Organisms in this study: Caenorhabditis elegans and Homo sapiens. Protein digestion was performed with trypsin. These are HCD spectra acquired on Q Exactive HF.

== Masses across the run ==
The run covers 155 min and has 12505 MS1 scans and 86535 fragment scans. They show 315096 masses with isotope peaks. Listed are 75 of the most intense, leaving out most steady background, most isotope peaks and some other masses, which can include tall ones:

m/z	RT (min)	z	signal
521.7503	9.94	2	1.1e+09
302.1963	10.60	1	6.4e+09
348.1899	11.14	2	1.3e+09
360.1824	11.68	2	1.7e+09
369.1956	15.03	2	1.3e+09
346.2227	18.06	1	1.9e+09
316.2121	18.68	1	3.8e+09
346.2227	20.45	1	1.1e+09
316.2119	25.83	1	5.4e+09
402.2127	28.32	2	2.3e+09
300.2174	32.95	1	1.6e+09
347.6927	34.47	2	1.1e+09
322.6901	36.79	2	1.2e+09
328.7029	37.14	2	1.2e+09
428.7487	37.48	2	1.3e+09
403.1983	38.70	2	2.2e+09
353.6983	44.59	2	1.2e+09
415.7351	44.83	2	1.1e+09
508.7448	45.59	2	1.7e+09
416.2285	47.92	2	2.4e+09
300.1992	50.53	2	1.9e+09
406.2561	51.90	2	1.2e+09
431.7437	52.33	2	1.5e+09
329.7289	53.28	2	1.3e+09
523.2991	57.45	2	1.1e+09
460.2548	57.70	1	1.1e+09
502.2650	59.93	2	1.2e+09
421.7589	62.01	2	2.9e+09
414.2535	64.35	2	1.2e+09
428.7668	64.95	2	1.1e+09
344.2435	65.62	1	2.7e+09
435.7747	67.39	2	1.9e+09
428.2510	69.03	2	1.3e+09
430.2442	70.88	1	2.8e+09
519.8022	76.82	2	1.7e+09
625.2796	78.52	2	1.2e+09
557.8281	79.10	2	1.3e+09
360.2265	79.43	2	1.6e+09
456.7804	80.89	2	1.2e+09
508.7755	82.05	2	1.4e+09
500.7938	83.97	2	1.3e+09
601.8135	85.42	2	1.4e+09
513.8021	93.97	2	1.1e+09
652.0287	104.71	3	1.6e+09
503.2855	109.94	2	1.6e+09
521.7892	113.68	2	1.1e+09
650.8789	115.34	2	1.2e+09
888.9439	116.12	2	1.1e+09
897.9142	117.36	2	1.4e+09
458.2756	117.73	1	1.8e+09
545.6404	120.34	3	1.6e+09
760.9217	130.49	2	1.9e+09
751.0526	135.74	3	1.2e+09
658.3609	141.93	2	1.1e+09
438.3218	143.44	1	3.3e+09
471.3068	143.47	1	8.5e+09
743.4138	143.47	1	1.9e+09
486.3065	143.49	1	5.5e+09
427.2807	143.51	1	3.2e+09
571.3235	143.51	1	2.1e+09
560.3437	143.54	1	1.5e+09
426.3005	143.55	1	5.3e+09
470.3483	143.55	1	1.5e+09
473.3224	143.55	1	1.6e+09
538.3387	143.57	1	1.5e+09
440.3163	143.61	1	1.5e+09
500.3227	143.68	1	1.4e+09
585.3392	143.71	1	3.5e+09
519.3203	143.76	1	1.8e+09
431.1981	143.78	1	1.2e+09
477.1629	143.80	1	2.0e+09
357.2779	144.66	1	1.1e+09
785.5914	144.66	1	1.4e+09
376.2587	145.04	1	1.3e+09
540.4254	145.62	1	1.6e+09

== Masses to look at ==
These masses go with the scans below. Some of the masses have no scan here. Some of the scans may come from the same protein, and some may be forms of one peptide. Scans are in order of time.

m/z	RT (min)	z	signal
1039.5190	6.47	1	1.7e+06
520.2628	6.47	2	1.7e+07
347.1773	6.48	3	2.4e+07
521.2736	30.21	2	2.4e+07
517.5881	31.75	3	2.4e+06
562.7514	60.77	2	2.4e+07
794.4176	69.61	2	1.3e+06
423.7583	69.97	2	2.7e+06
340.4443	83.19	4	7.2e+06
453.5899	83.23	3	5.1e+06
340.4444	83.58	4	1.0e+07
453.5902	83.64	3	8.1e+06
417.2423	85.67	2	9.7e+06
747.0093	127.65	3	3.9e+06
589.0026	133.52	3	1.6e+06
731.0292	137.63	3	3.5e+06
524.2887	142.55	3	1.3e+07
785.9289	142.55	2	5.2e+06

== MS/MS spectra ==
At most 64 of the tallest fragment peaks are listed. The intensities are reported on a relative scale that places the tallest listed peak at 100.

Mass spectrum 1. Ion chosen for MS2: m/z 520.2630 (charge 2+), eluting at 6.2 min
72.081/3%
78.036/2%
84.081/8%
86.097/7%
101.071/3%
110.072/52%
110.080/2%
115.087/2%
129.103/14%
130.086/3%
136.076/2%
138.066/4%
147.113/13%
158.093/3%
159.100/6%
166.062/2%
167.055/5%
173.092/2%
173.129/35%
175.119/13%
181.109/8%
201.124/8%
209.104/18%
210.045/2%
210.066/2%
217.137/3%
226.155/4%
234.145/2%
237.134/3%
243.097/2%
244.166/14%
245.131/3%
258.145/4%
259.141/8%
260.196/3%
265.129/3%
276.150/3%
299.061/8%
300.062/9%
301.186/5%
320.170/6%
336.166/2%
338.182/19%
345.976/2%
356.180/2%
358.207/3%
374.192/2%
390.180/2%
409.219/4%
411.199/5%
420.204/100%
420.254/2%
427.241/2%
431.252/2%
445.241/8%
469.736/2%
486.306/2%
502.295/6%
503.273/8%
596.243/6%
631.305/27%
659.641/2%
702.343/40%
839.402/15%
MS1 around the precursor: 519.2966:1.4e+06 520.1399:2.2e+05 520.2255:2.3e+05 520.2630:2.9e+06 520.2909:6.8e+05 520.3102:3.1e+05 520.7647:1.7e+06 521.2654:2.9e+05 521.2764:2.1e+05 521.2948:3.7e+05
Ions assigned: 72.081 imm V, 84.081 imm K-NH3, 110.072 imm H, 129.103 y1-H2O, 130.086 y1-NH3, 147.113 y1, 173.129 a2, 181.109 HA-CO internal, 201.124 b2, 209.104 HA internal, 226.155 y2-H2O, 237.134 VH internal, 244.166 y2, 301.186 y3, 320.170 b3-H2O, 338.182 b3, 358.207 y4, 409.219 b4, 411.199 y9-H2O^2, 420.204 y9^2, 445.241 y5, 469.736 y10^2, 631.305 y7, 702.343 y8, 839.402 y9
Peptide call: TVHAGESGGPK (very high, 99%)

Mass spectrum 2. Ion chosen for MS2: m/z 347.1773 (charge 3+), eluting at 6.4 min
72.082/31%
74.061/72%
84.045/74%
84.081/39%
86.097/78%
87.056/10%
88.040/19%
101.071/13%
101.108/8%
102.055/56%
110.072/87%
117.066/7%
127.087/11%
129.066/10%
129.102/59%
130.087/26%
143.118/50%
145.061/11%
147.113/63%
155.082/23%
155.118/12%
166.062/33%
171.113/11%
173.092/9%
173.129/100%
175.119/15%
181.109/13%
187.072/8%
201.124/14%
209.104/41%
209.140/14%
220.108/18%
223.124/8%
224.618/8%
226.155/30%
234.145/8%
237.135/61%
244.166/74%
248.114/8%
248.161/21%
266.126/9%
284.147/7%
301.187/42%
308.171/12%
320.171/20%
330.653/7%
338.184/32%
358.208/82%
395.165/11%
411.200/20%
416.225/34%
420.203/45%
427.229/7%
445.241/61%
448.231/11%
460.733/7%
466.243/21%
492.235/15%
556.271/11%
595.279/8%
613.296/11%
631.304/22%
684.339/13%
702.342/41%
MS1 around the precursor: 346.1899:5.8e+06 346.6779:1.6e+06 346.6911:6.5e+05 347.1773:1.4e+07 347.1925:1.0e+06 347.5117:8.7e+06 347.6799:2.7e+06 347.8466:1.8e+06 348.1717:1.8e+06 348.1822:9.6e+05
Same neutral mass as scan 1, in a different charge state and at about the same time. Recurring here: scan 1's y1, y2, y3, y4, y5, y7, y8 and y9^2.
Ions assigned: 72.082 imm V, 74.061 y1^2, 84.045 imm E-H2O, 84.081 imm K-NH3, 101.071 AG-CO internal, 101.108 imm K, 102.055 imm E, 110.072 imm H, 117.066 SG-CO internal, 127.087 GP-CO internal, 129.066 AG internal, 129.102 y1-H2O, 130.087 y1-NH3, 145.061 SG internal, 147.113 y1, 155.082 GP internal, 173.129 a2, 181.109 HA-CO internal, 187.072 GE internal, 201.124 b2, 209.104 HA internal, 209.140 VH-CO internal, 223.124 y5^2, 224.618 b5-H2O^2, 226.155 y2-H2O, 237.135 VH internal, 244.166 y2, 266.126 HAG internal, 301.187 y3, 308.171 VHA internal, 320.171 b3-H2O, 338.184 b3, 358.208 y4, 395.165 HAGE internal, 411.200 y9-H2O^2, 420.203 y9^2, 427.229 y5-H2O, 445.241 y5, 448.231 b5-H2O, 460.733 y10-H2O^2, 466.243 b5, 556.271 y6-H2O, 595.279 b6, 613.296 y7-H2O, 631.304 y7, 684.339 y8-H2O, 702.342 y8
Peptide call: TVHAGESGGPK (very high, 99%)

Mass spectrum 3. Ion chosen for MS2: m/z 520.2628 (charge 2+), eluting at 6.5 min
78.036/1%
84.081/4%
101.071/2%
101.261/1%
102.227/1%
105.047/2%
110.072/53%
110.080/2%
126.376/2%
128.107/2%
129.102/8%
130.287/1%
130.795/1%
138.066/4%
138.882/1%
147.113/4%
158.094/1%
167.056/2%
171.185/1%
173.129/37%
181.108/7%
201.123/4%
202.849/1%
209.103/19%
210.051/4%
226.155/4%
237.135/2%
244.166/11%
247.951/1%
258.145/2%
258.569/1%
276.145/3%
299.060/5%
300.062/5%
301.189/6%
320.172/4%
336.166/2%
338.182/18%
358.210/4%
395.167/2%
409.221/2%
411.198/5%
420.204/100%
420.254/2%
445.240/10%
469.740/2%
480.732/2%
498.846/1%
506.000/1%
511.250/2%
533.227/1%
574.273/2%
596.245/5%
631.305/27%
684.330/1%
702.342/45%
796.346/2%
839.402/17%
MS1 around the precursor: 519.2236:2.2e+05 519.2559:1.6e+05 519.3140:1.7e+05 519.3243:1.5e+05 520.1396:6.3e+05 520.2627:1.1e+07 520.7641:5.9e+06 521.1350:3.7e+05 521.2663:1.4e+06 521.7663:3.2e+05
Same precursor as scan 1 and at about the same time. Shared peaks include that scan's y3, y4, y5, y7, y8, y9, y9^2 and y10^2.
Ions assigned: 84.081 imm K-NH3, 110.072 imm H, 129.102 y1-H2O, 147.113 y1, 173.129 a2, 181.108 HA-CO internal, 201.123 b2, 209.103 HA internal, 226.155 y2-H2O, 237.135 VH internal, 244.166 y2, 301.189 y3, 320.172 b3-H2O, 338.182 b3, 358.210 y4, 395.167 HAGE internal, 409.221 b4, 411.198 y9-H2O^2, 420.204 y9^2, 445.240 y5, 469.740 y10^2, 631.305 y7, 684.330 y8-H2O, 702.342 y8, 839.402 y9
Peptide call: TVHAGESGGPK (very high, 99%)

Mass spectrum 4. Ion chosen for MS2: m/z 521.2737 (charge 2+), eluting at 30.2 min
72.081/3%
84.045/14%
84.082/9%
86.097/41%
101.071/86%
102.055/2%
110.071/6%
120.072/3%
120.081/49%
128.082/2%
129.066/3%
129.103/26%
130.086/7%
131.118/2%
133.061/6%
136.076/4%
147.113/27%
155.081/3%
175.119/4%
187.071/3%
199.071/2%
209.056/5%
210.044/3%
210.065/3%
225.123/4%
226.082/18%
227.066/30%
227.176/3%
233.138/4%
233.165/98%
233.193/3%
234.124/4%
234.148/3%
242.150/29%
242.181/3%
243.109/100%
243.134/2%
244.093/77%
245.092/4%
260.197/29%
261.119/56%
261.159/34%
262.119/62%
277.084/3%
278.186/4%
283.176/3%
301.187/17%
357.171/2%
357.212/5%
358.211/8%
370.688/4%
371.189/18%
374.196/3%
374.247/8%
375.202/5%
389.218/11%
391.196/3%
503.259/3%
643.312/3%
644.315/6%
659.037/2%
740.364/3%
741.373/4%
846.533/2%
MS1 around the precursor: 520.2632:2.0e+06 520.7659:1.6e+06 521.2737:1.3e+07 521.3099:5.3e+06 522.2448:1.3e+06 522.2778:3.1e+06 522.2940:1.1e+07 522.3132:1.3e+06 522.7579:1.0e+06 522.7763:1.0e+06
Ions assigned: nothing assigned
Peptide call: not identified

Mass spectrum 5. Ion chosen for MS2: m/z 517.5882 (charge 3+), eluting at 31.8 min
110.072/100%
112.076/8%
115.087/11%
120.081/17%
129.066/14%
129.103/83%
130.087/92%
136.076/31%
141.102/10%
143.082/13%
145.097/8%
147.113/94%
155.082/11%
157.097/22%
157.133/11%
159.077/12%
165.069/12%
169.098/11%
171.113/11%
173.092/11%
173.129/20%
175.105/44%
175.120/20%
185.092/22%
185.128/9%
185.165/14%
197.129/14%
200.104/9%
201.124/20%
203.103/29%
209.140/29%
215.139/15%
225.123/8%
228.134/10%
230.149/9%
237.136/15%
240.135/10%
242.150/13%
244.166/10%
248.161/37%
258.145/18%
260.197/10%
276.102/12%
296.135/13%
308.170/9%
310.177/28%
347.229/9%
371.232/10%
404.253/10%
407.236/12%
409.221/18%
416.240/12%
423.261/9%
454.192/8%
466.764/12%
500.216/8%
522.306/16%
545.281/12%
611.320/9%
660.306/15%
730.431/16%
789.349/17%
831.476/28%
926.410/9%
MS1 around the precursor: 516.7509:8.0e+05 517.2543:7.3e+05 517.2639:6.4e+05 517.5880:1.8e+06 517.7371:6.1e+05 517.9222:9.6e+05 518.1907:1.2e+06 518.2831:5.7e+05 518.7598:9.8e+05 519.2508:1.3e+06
Ions assigned: 110.072 imm H, 120.081 imm F, 175.120 y1, 209.140 a2, 237.136 b2, 545.281 y5, 660.306 y6, 789.349 y7, 926.410 y8
Peptide call: HVIQFHEDANGQR (very high, 99%)

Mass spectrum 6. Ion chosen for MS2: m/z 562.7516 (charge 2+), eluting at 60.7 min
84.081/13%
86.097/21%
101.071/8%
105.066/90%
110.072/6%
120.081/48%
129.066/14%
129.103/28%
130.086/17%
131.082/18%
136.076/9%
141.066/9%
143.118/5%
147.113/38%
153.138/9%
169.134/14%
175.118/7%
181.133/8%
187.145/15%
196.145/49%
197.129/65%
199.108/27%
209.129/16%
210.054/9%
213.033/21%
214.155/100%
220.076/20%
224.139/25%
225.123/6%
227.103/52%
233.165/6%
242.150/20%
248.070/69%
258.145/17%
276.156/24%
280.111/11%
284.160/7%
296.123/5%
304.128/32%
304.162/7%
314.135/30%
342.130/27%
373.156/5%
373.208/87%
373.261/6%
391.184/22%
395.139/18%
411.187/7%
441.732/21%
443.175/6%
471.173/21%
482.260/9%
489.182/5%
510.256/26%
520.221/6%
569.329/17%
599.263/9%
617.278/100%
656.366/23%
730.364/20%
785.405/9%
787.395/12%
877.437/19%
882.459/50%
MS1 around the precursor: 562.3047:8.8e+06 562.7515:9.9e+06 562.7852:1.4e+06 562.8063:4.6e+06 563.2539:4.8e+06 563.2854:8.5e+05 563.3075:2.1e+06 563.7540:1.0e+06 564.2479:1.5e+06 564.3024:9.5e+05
Ions assigned: 84.081 imm K-NH3, 86.097 imm L/I, 120.081 imm F, 129.103 y1-H2O, 130.086 y1-NH3, 147.113 y1, 220.076 a2, 248.070 b2, 258.145 y2-H2O, 276.156 y2, 342.130 PED internal, 391.184 y3, 395.139 b3, 471.173 PEDE internal, 520.221 y4, 599.263 y5-H2O, 617.278 y5, 730.364 y6, 877.437 y7
Peptide call: SC(+57.02)FLPEDEK (very high, 99%)
Probable second peptide in the scan: QLPESPVPEK (2+, m/z 562.30): 242.150 b2, 373.208 y3, 569.329 y5, 656.366 y6, 785.405 y7, 882.459 y8

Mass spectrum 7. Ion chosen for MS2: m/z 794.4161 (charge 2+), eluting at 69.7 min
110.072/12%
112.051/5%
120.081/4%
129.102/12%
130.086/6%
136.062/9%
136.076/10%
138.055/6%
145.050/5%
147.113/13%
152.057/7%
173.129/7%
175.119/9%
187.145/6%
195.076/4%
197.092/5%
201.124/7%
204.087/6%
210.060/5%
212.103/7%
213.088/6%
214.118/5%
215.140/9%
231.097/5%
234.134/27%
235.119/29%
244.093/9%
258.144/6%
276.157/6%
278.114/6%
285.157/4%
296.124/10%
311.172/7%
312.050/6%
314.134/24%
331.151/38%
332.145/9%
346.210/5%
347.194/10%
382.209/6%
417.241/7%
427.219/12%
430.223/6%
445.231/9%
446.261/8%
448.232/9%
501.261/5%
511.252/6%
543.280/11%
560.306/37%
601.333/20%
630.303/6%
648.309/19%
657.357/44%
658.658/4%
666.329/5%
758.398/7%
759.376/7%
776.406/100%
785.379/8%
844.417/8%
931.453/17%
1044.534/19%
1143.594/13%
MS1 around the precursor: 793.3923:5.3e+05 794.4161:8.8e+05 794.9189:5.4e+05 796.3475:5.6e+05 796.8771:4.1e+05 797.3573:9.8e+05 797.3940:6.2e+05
Ions assigned: 129.102 y1-H2O, 130.086 y1-NH3, 147.113 y1, 213.088 b2-H2O, 231.097 b2, 258.144 y2-NH3, 314.134 b3-H2O, 332.145 b3, 346.210 y3, 417.241 y4, 427.219 b4-H2O, 445.231 b4, 601.333 y6, 844.417 y8, 931.453 y9, 1044.534 y10, 1143.594 y11
Peptide call: ETTIVLSNEPSAAQK (very high, 99%)

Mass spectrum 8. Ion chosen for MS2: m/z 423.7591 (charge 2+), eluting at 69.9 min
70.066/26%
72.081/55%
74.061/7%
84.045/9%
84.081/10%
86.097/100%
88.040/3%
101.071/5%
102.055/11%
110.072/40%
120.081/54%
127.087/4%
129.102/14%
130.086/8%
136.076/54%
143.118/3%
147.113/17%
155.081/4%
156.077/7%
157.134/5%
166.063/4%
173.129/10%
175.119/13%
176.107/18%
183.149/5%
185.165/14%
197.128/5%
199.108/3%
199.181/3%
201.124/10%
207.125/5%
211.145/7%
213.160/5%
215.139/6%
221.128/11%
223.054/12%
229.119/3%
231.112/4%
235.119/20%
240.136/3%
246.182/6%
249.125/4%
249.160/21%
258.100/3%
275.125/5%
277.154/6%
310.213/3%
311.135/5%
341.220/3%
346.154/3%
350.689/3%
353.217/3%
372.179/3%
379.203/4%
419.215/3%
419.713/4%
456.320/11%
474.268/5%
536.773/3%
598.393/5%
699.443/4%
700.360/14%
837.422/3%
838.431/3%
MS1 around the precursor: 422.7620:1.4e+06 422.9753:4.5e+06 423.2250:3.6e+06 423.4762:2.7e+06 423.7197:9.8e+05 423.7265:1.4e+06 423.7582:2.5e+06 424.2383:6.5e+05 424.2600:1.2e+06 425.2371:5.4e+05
Ions assigned: 70.066 imm P, 72.081 imm V, 74.061 imm T, 84.081 imm K-NH3, 86.097 imm L/I, 120.081 imm F, 129.102 y1-H2O, 130.086 y1-NH3, 147.113 y1, 183.149 PL-CO internal, 185.165 LV-CO internal, 211.145 PL internal, 213.160 LV internal, 221.128 a2, 231.112 b2-H2O, 240.136 AAP internal, 246.182 y2, 249.125 b2, 310.213 PLV internal, 341.220 y7-H2O^2, 353.217 AAPL internal, 456.320 y4, 598.393 y6, 699.443 y7
Peptide call: FTAAPLVK (high, 95%)

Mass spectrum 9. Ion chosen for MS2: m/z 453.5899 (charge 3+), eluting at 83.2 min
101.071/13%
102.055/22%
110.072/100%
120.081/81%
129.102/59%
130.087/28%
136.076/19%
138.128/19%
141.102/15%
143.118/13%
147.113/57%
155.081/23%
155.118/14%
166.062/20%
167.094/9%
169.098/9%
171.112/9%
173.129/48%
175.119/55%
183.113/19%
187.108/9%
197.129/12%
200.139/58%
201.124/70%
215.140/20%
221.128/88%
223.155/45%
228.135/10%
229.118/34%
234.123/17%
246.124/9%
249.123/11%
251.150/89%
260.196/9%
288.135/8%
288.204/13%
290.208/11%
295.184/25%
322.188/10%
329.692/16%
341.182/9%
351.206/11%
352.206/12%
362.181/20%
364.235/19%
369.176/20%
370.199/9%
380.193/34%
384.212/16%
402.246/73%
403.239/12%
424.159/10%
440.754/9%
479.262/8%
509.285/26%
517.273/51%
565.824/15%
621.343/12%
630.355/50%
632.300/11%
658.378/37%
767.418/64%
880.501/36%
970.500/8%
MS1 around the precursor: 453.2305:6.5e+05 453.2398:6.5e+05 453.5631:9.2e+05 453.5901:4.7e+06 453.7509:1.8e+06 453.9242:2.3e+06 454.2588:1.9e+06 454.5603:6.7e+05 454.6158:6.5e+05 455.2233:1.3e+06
Ions assigned: 102.055 imm E, 110.072 imm H, 175.119 y1, 201.124 a2, 228.135 GAV internal, 229.118 b2, 362.181 ELH-H2O internal, 364.235 LHL internal, 380.193 ELH internal, 384.212 y7^2, 402.246 y4, 440.754 y8^2, 479.262 b4, 509.285 y9^2, 517.273 y5, 565.824 y10^2, 621.343 y11-H2O^2, 630.355 y6, 767.418 y7, 880.501 y8
Peptide call: VELHLHLDGAVR (very high, 99%)

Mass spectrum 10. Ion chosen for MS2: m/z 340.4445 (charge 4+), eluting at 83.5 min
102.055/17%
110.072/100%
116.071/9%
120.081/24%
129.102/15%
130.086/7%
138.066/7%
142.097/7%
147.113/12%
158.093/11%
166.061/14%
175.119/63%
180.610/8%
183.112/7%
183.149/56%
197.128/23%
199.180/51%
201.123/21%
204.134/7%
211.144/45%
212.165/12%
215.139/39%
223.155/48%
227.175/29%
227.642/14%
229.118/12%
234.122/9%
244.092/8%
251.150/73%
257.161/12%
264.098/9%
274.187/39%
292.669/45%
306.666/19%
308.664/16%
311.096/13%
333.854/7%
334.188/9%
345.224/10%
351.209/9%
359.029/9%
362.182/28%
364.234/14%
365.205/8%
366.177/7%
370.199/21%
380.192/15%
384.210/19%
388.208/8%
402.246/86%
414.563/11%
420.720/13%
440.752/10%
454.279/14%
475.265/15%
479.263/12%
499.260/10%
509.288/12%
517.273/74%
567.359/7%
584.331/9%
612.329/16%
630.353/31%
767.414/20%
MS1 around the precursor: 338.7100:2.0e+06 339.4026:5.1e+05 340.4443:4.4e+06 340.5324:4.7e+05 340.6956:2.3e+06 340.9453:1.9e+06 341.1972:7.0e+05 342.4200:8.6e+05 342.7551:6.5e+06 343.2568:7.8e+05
The same neutral mass as scan 9, at another charge and at about the same time. Recurring here: that scan's y1, y4, y5, y6, y7, y7^2, y8^2 and y9^2.
Ions assigned: 102.055 imm E, 110.072 imm H, 158.093 y1-NH3, 175.119 y1, 201.123 a2, 229.118 b2, 244.092 DGA internal, 257.161 y2-NH3, 274.187 y2, 345.224 y3, 362.182 ELH-H2O internal, 364.234 LHL internal, 365.205 b6^2, 366.177 HLD internal, 380.192 ELH internal, 384.210 y7^2, 388.208 HLH internal, 402.246 y4, 440.752 y8^2, 479.263 b4, 499.260 y5-H2O, 509.288 y9^2, 517.273 y5, 630.353 y6, 767.414 y7
Peptide call: VELHLHLDGAVR (very high, 99%)

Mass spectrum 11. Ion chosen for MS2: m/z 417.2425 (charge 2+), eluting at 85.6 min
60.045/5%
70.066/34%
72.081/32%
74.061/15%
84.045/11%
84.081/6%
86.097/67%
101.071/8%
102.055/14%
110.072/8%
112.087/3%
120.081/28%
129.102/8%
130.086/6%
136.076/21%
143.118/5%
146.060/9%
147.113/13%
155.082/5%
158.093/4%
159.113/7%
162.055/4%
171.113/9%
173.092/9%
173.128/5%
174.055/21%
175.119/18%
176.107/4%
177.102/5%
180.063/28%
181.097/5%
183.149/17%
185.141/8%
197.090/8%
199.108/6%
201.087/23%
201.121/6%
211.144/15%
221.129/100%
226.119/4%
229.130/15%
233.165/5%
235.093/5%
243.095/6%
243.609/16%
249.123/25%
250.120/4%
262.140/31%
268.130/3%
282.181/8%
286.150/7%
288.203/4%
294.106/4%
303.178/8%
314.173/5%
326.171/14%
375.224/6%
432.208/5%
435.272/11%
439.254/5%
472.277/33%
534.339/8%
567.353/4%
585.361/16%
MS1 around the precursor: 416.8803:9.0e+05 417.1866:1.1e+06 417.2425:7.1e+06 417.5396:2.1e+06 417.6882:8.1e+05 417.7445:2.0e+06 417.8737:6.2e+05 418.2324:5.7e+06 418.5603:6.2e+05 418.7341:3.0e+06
Ions assigned: 70.066 imm P, 74.061 a1, 84.081 imm K-NH3, 86.097 imm L/I, 120.081 imm F, 129.102 y1-H2O, 130.086 y1-NH3, 147.113 y1, 183.149 LP-CO internal, 211.144 LP internal, 221.129 a2, 249.123 b2, 262.140 y2, 326.171 PID internal, 375.224 y3, 439.254 LPID internal, 472.277 y4, 567.353 y5-H2O, 585.361 y5
Peptide call: TFLPIDK (moderate, 80%); TFIPLDK (very low, 5%)

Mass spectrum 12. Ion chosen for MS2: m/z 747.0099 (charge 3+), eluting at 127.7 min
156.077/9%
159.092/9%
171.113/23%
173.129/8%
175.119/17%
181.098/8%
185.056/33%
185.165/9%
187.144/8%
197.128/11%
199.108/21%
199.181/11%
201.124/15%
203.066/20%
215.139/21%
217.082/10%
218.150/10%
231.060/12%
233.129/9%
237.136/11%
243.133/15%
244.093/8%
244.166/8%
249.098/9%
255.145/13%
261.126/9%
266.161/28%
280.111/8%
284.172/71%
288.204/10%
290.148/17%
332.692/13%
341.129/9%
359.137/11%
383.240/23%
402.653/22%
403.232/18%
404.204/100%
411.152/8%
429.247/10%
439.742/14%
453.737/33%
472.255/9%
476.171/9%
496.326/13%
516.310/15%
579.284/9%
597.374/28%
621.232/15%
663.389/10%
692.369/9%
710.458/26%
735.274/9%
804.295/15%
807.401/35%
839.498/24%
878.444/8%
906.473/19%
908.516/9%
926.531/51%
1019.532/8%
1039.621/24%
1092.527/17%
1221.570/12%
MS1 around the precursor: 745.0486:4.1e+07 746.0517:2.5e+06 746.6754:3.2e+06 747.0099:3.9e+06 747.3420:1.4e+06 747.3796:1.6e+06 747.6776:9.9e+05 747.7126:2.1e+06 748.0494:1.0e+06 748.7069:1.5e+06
Ions assigned: 203.066 a2, 231.060 b2, 266.161 y2-H2O, 284.172 y2, 341.129 PTC(+57.02)-H2O internal, 359.137 PTC(+57.02) internal, 383.240 y3, 411.152 b4-H2O, 496.326 y4, 597.374 y5, 621.232 PTC(+57.02)FD internal, 710.458 y6, 735.274 PTC(+57.02)FDN internal, 839.498 y7, 908.516 y8-H2O, 926.531 y8, 1039.621 y9
Peptide call: DDPTC(+57.02)FDNSM(+15.99)LSELTLVHK as its M+1 isotope (high, 95%)

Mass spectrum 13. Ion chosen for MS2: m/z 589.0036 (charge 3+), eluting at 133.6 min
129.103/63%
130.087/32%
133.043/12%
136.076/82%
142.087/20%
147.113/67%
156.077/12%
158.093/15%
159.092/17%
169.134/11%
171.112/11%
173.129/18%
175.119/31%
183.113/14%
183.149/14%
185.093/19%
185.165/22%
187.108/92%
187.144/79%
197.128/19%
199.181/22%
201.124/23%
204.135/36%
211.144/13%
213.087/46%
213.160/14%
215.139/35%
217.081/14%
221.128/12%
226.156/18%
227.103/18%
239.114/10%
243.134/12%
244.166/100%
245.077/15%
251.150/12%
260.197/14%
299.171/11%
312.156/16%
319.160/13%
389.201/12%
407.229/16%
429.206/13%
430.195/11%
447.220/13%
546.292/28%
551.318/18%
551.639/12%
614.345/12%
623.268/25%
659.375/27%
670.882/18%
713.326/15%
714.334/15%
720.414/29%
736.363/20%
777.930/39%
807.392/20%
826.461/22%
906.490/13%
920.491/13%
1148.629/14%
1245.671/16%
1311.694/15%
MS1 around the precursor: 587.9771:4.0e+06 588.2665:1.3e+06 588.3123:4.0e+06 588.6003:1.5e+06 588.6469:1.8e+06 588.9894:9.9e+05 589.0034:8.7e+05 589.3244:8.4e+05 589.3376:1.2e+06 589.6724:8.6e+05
Ions assigned: 129.103 y1-H2O, 130.087 y1-NH3, 136.076 imm Y, 147.113 y1, 183.149 a2, 211.144 b2, 226.156 y2-H2O, 244.166 y2, 312.156 PDV internal, 407.229 y3, 614.345 y10^2, 670.882 y11^2, 720.414 y12^2, 777.930 y13^2, 826.461 y14^2
Peptide call: IPDVLIRPDLPEYPK (very high, 99%)

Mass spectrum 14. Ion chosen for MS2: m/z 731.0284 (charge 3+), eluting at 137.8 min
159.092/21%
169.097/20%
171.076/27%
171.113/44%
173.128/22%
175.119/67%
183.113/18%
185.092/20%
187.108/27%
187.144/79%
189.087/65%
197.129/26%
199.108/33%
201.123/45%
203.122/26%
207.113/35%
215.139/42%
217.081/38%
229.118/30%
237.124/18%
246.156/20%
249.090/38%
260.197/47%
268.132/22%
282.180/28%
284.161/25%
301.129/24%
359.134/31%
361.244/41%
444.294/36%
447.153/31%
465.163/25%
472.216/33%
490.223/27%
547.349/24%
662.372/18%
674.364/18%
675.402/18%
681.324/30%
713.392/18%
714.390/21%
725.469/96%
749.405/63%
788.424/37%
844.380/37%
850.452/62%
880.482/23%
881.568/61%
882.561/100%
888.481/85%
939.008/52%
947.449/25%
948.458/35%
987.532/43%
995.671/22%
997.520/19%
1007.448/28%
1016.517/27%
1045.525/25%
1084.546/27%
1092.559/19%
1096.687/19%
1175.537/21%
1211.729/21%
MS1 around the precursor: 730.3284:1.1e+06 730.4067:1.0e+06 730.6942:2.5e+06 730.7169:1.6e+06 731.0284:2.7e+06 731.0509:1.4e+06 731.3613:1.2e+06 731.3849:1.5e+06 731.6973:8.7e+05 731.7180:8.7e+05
Ions assigned: 201.123 a2, 229.118 b2, 260.197 y2, 361.244 y3, 547.349 y5, 662.372 y6, 681.324 b6, 749.405 y7, 844.380 b7, 850.452 y8, 997.520 y9, 1007.448 b8, 1084.546 y10, 1175.537 b10-H2O
Peptide call: IDDSIHYYVSFTSDSVTIK as its M+1 isotope (very high, 99%)

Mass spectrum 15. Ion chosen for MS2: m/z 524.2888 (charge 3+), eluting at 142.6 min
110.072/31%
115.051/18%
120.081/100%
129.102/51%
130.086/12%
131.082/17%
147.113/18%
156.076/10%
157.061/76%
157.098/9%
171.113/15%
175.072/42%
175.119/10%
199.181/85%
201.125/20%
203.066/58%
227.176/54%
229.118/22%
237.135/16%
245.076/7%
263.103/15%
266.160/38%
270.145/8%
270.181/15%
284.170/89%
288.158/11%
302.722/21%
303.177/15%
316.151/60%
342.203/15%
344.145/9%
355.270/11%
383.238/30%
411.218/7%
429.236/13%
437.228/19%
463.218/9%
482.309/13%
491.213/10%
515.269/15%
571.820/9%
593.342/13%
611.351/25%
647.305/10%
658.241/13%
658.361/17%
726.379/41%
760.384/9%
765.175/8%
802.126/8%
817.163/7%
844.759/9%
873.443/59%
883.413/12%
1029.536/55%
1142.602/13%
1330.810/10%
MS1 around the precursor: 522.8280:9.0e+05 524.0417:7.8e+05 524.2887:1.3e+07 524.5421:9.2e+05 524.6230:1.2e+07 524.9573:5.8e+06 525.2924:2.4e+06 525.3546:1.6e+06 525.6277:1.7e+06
Ions assigned: 110.072 imm H, 120.081 imm F, 129.102 y1-H2O, 130.086 y1-NH3, 147.113 y1, 157.098 GV internal, 171.113 LG internal, 175.072 a2, 199.181 IL-CO internal, 201.125 DI-CO internal, 203.066 b2, 227.176 IL internal, 229.118 DI internal, 237.135 VH internal, 245.076 DE internal, 263.103 FD internal, 266.160 y2-H2O, 270.181 LGV internal, 284.170 y2, 288.158 a3, 316.151 b3, 342.203 DIL internal, 344.145 DEV internal, 383.238 y3, 411.218 b4-H2O, 429.236 b4, 437.228 y7^2, 482.309 y4, 491.213 VFDE internal, 515.269 y9^2, 571.820 y10^2, 593.342 y5-H2O, 611.351 y5, 726.379 y6, 873.443 y7, 1029.536 y9, 1142.602 y10
Peptide call: SDILLGVFDEVVHK (very high, 99%)

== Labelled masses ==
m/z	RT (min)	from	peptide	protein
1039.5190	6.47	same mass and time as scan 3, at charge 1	TVHAGESGGPK	adah-1
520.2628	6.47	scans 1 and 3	TVHAGESGGPK	adah-1
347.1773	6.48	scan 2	TVHAGESGGPK	adah-1
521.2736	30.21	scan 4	unknown	-
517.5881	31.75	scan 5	HVIQFHEDANGQR	Endoplasmic reticulum lectin 1 (Q9NF22)
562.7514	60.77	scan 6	SC(+57.02)FLPEDEK	adah-1
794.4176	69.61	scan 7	ETTIVLSNEPSAAQK	KLP-7
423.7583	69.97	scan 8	FTAAPLVK	KLP-7
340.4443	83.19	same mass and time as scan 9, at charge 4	VELHLHLDGAVR	adah-1
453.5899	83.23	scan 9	VELHLHLDGAVR	adah-1
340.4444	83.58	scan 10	VELHLHLDGAVR	adah-1
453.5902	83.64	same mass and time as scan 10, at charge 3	VELHLHLDGAVR	adah-1
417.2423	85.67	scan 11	TFLPIDK (I or L uncertain)	atg-3
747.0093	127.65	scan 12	DDPTC(+57.02)FDNSM(+15.99)LSELTLVHK as its M+1 isotope	adah-1
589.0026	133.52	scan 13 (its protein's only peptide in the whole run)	IPDVLIRPDLPEYPK	bus-17 (rests on one peptide)
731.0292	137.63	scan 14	IDDSIHYYVSFTSDSVTIK as its M+1 isotope	Endoplasmic reticulum lectin 1 (Q9NF22)
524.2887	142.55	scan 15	SDILLGVFDEVVHK	Endoplasmic reticulum lectin 1 (Q9NF22)
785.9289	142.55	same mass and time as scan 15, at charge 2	SDILLGVFDEVVHK	Endoplasmic reticulum lectin 1 (Q9NF22)

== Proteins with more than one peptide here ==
- Scans 1, 2, 3, 6, 9, 10 and 12: 4 peptides of adenosine deaminase (adah-1, H2KYI5). These scans cover residues 52-63, 245-255, 331-349 and 368-376 of its 391 residues.
- Scans 5, 14 and 15: 3 peptides of Endoplasmic reticulum lectin 1 (CELE_Y105E8A.2, Q9NF22). These scans cover residues 28-46 and 369-395 of its 535 residues.
- Scans 7 and 8: 2 peptides of Kinesin-like protein (KLP-7, Q8MYB5). These scans cover residues 389-396 and 709-723 of its 747 residues.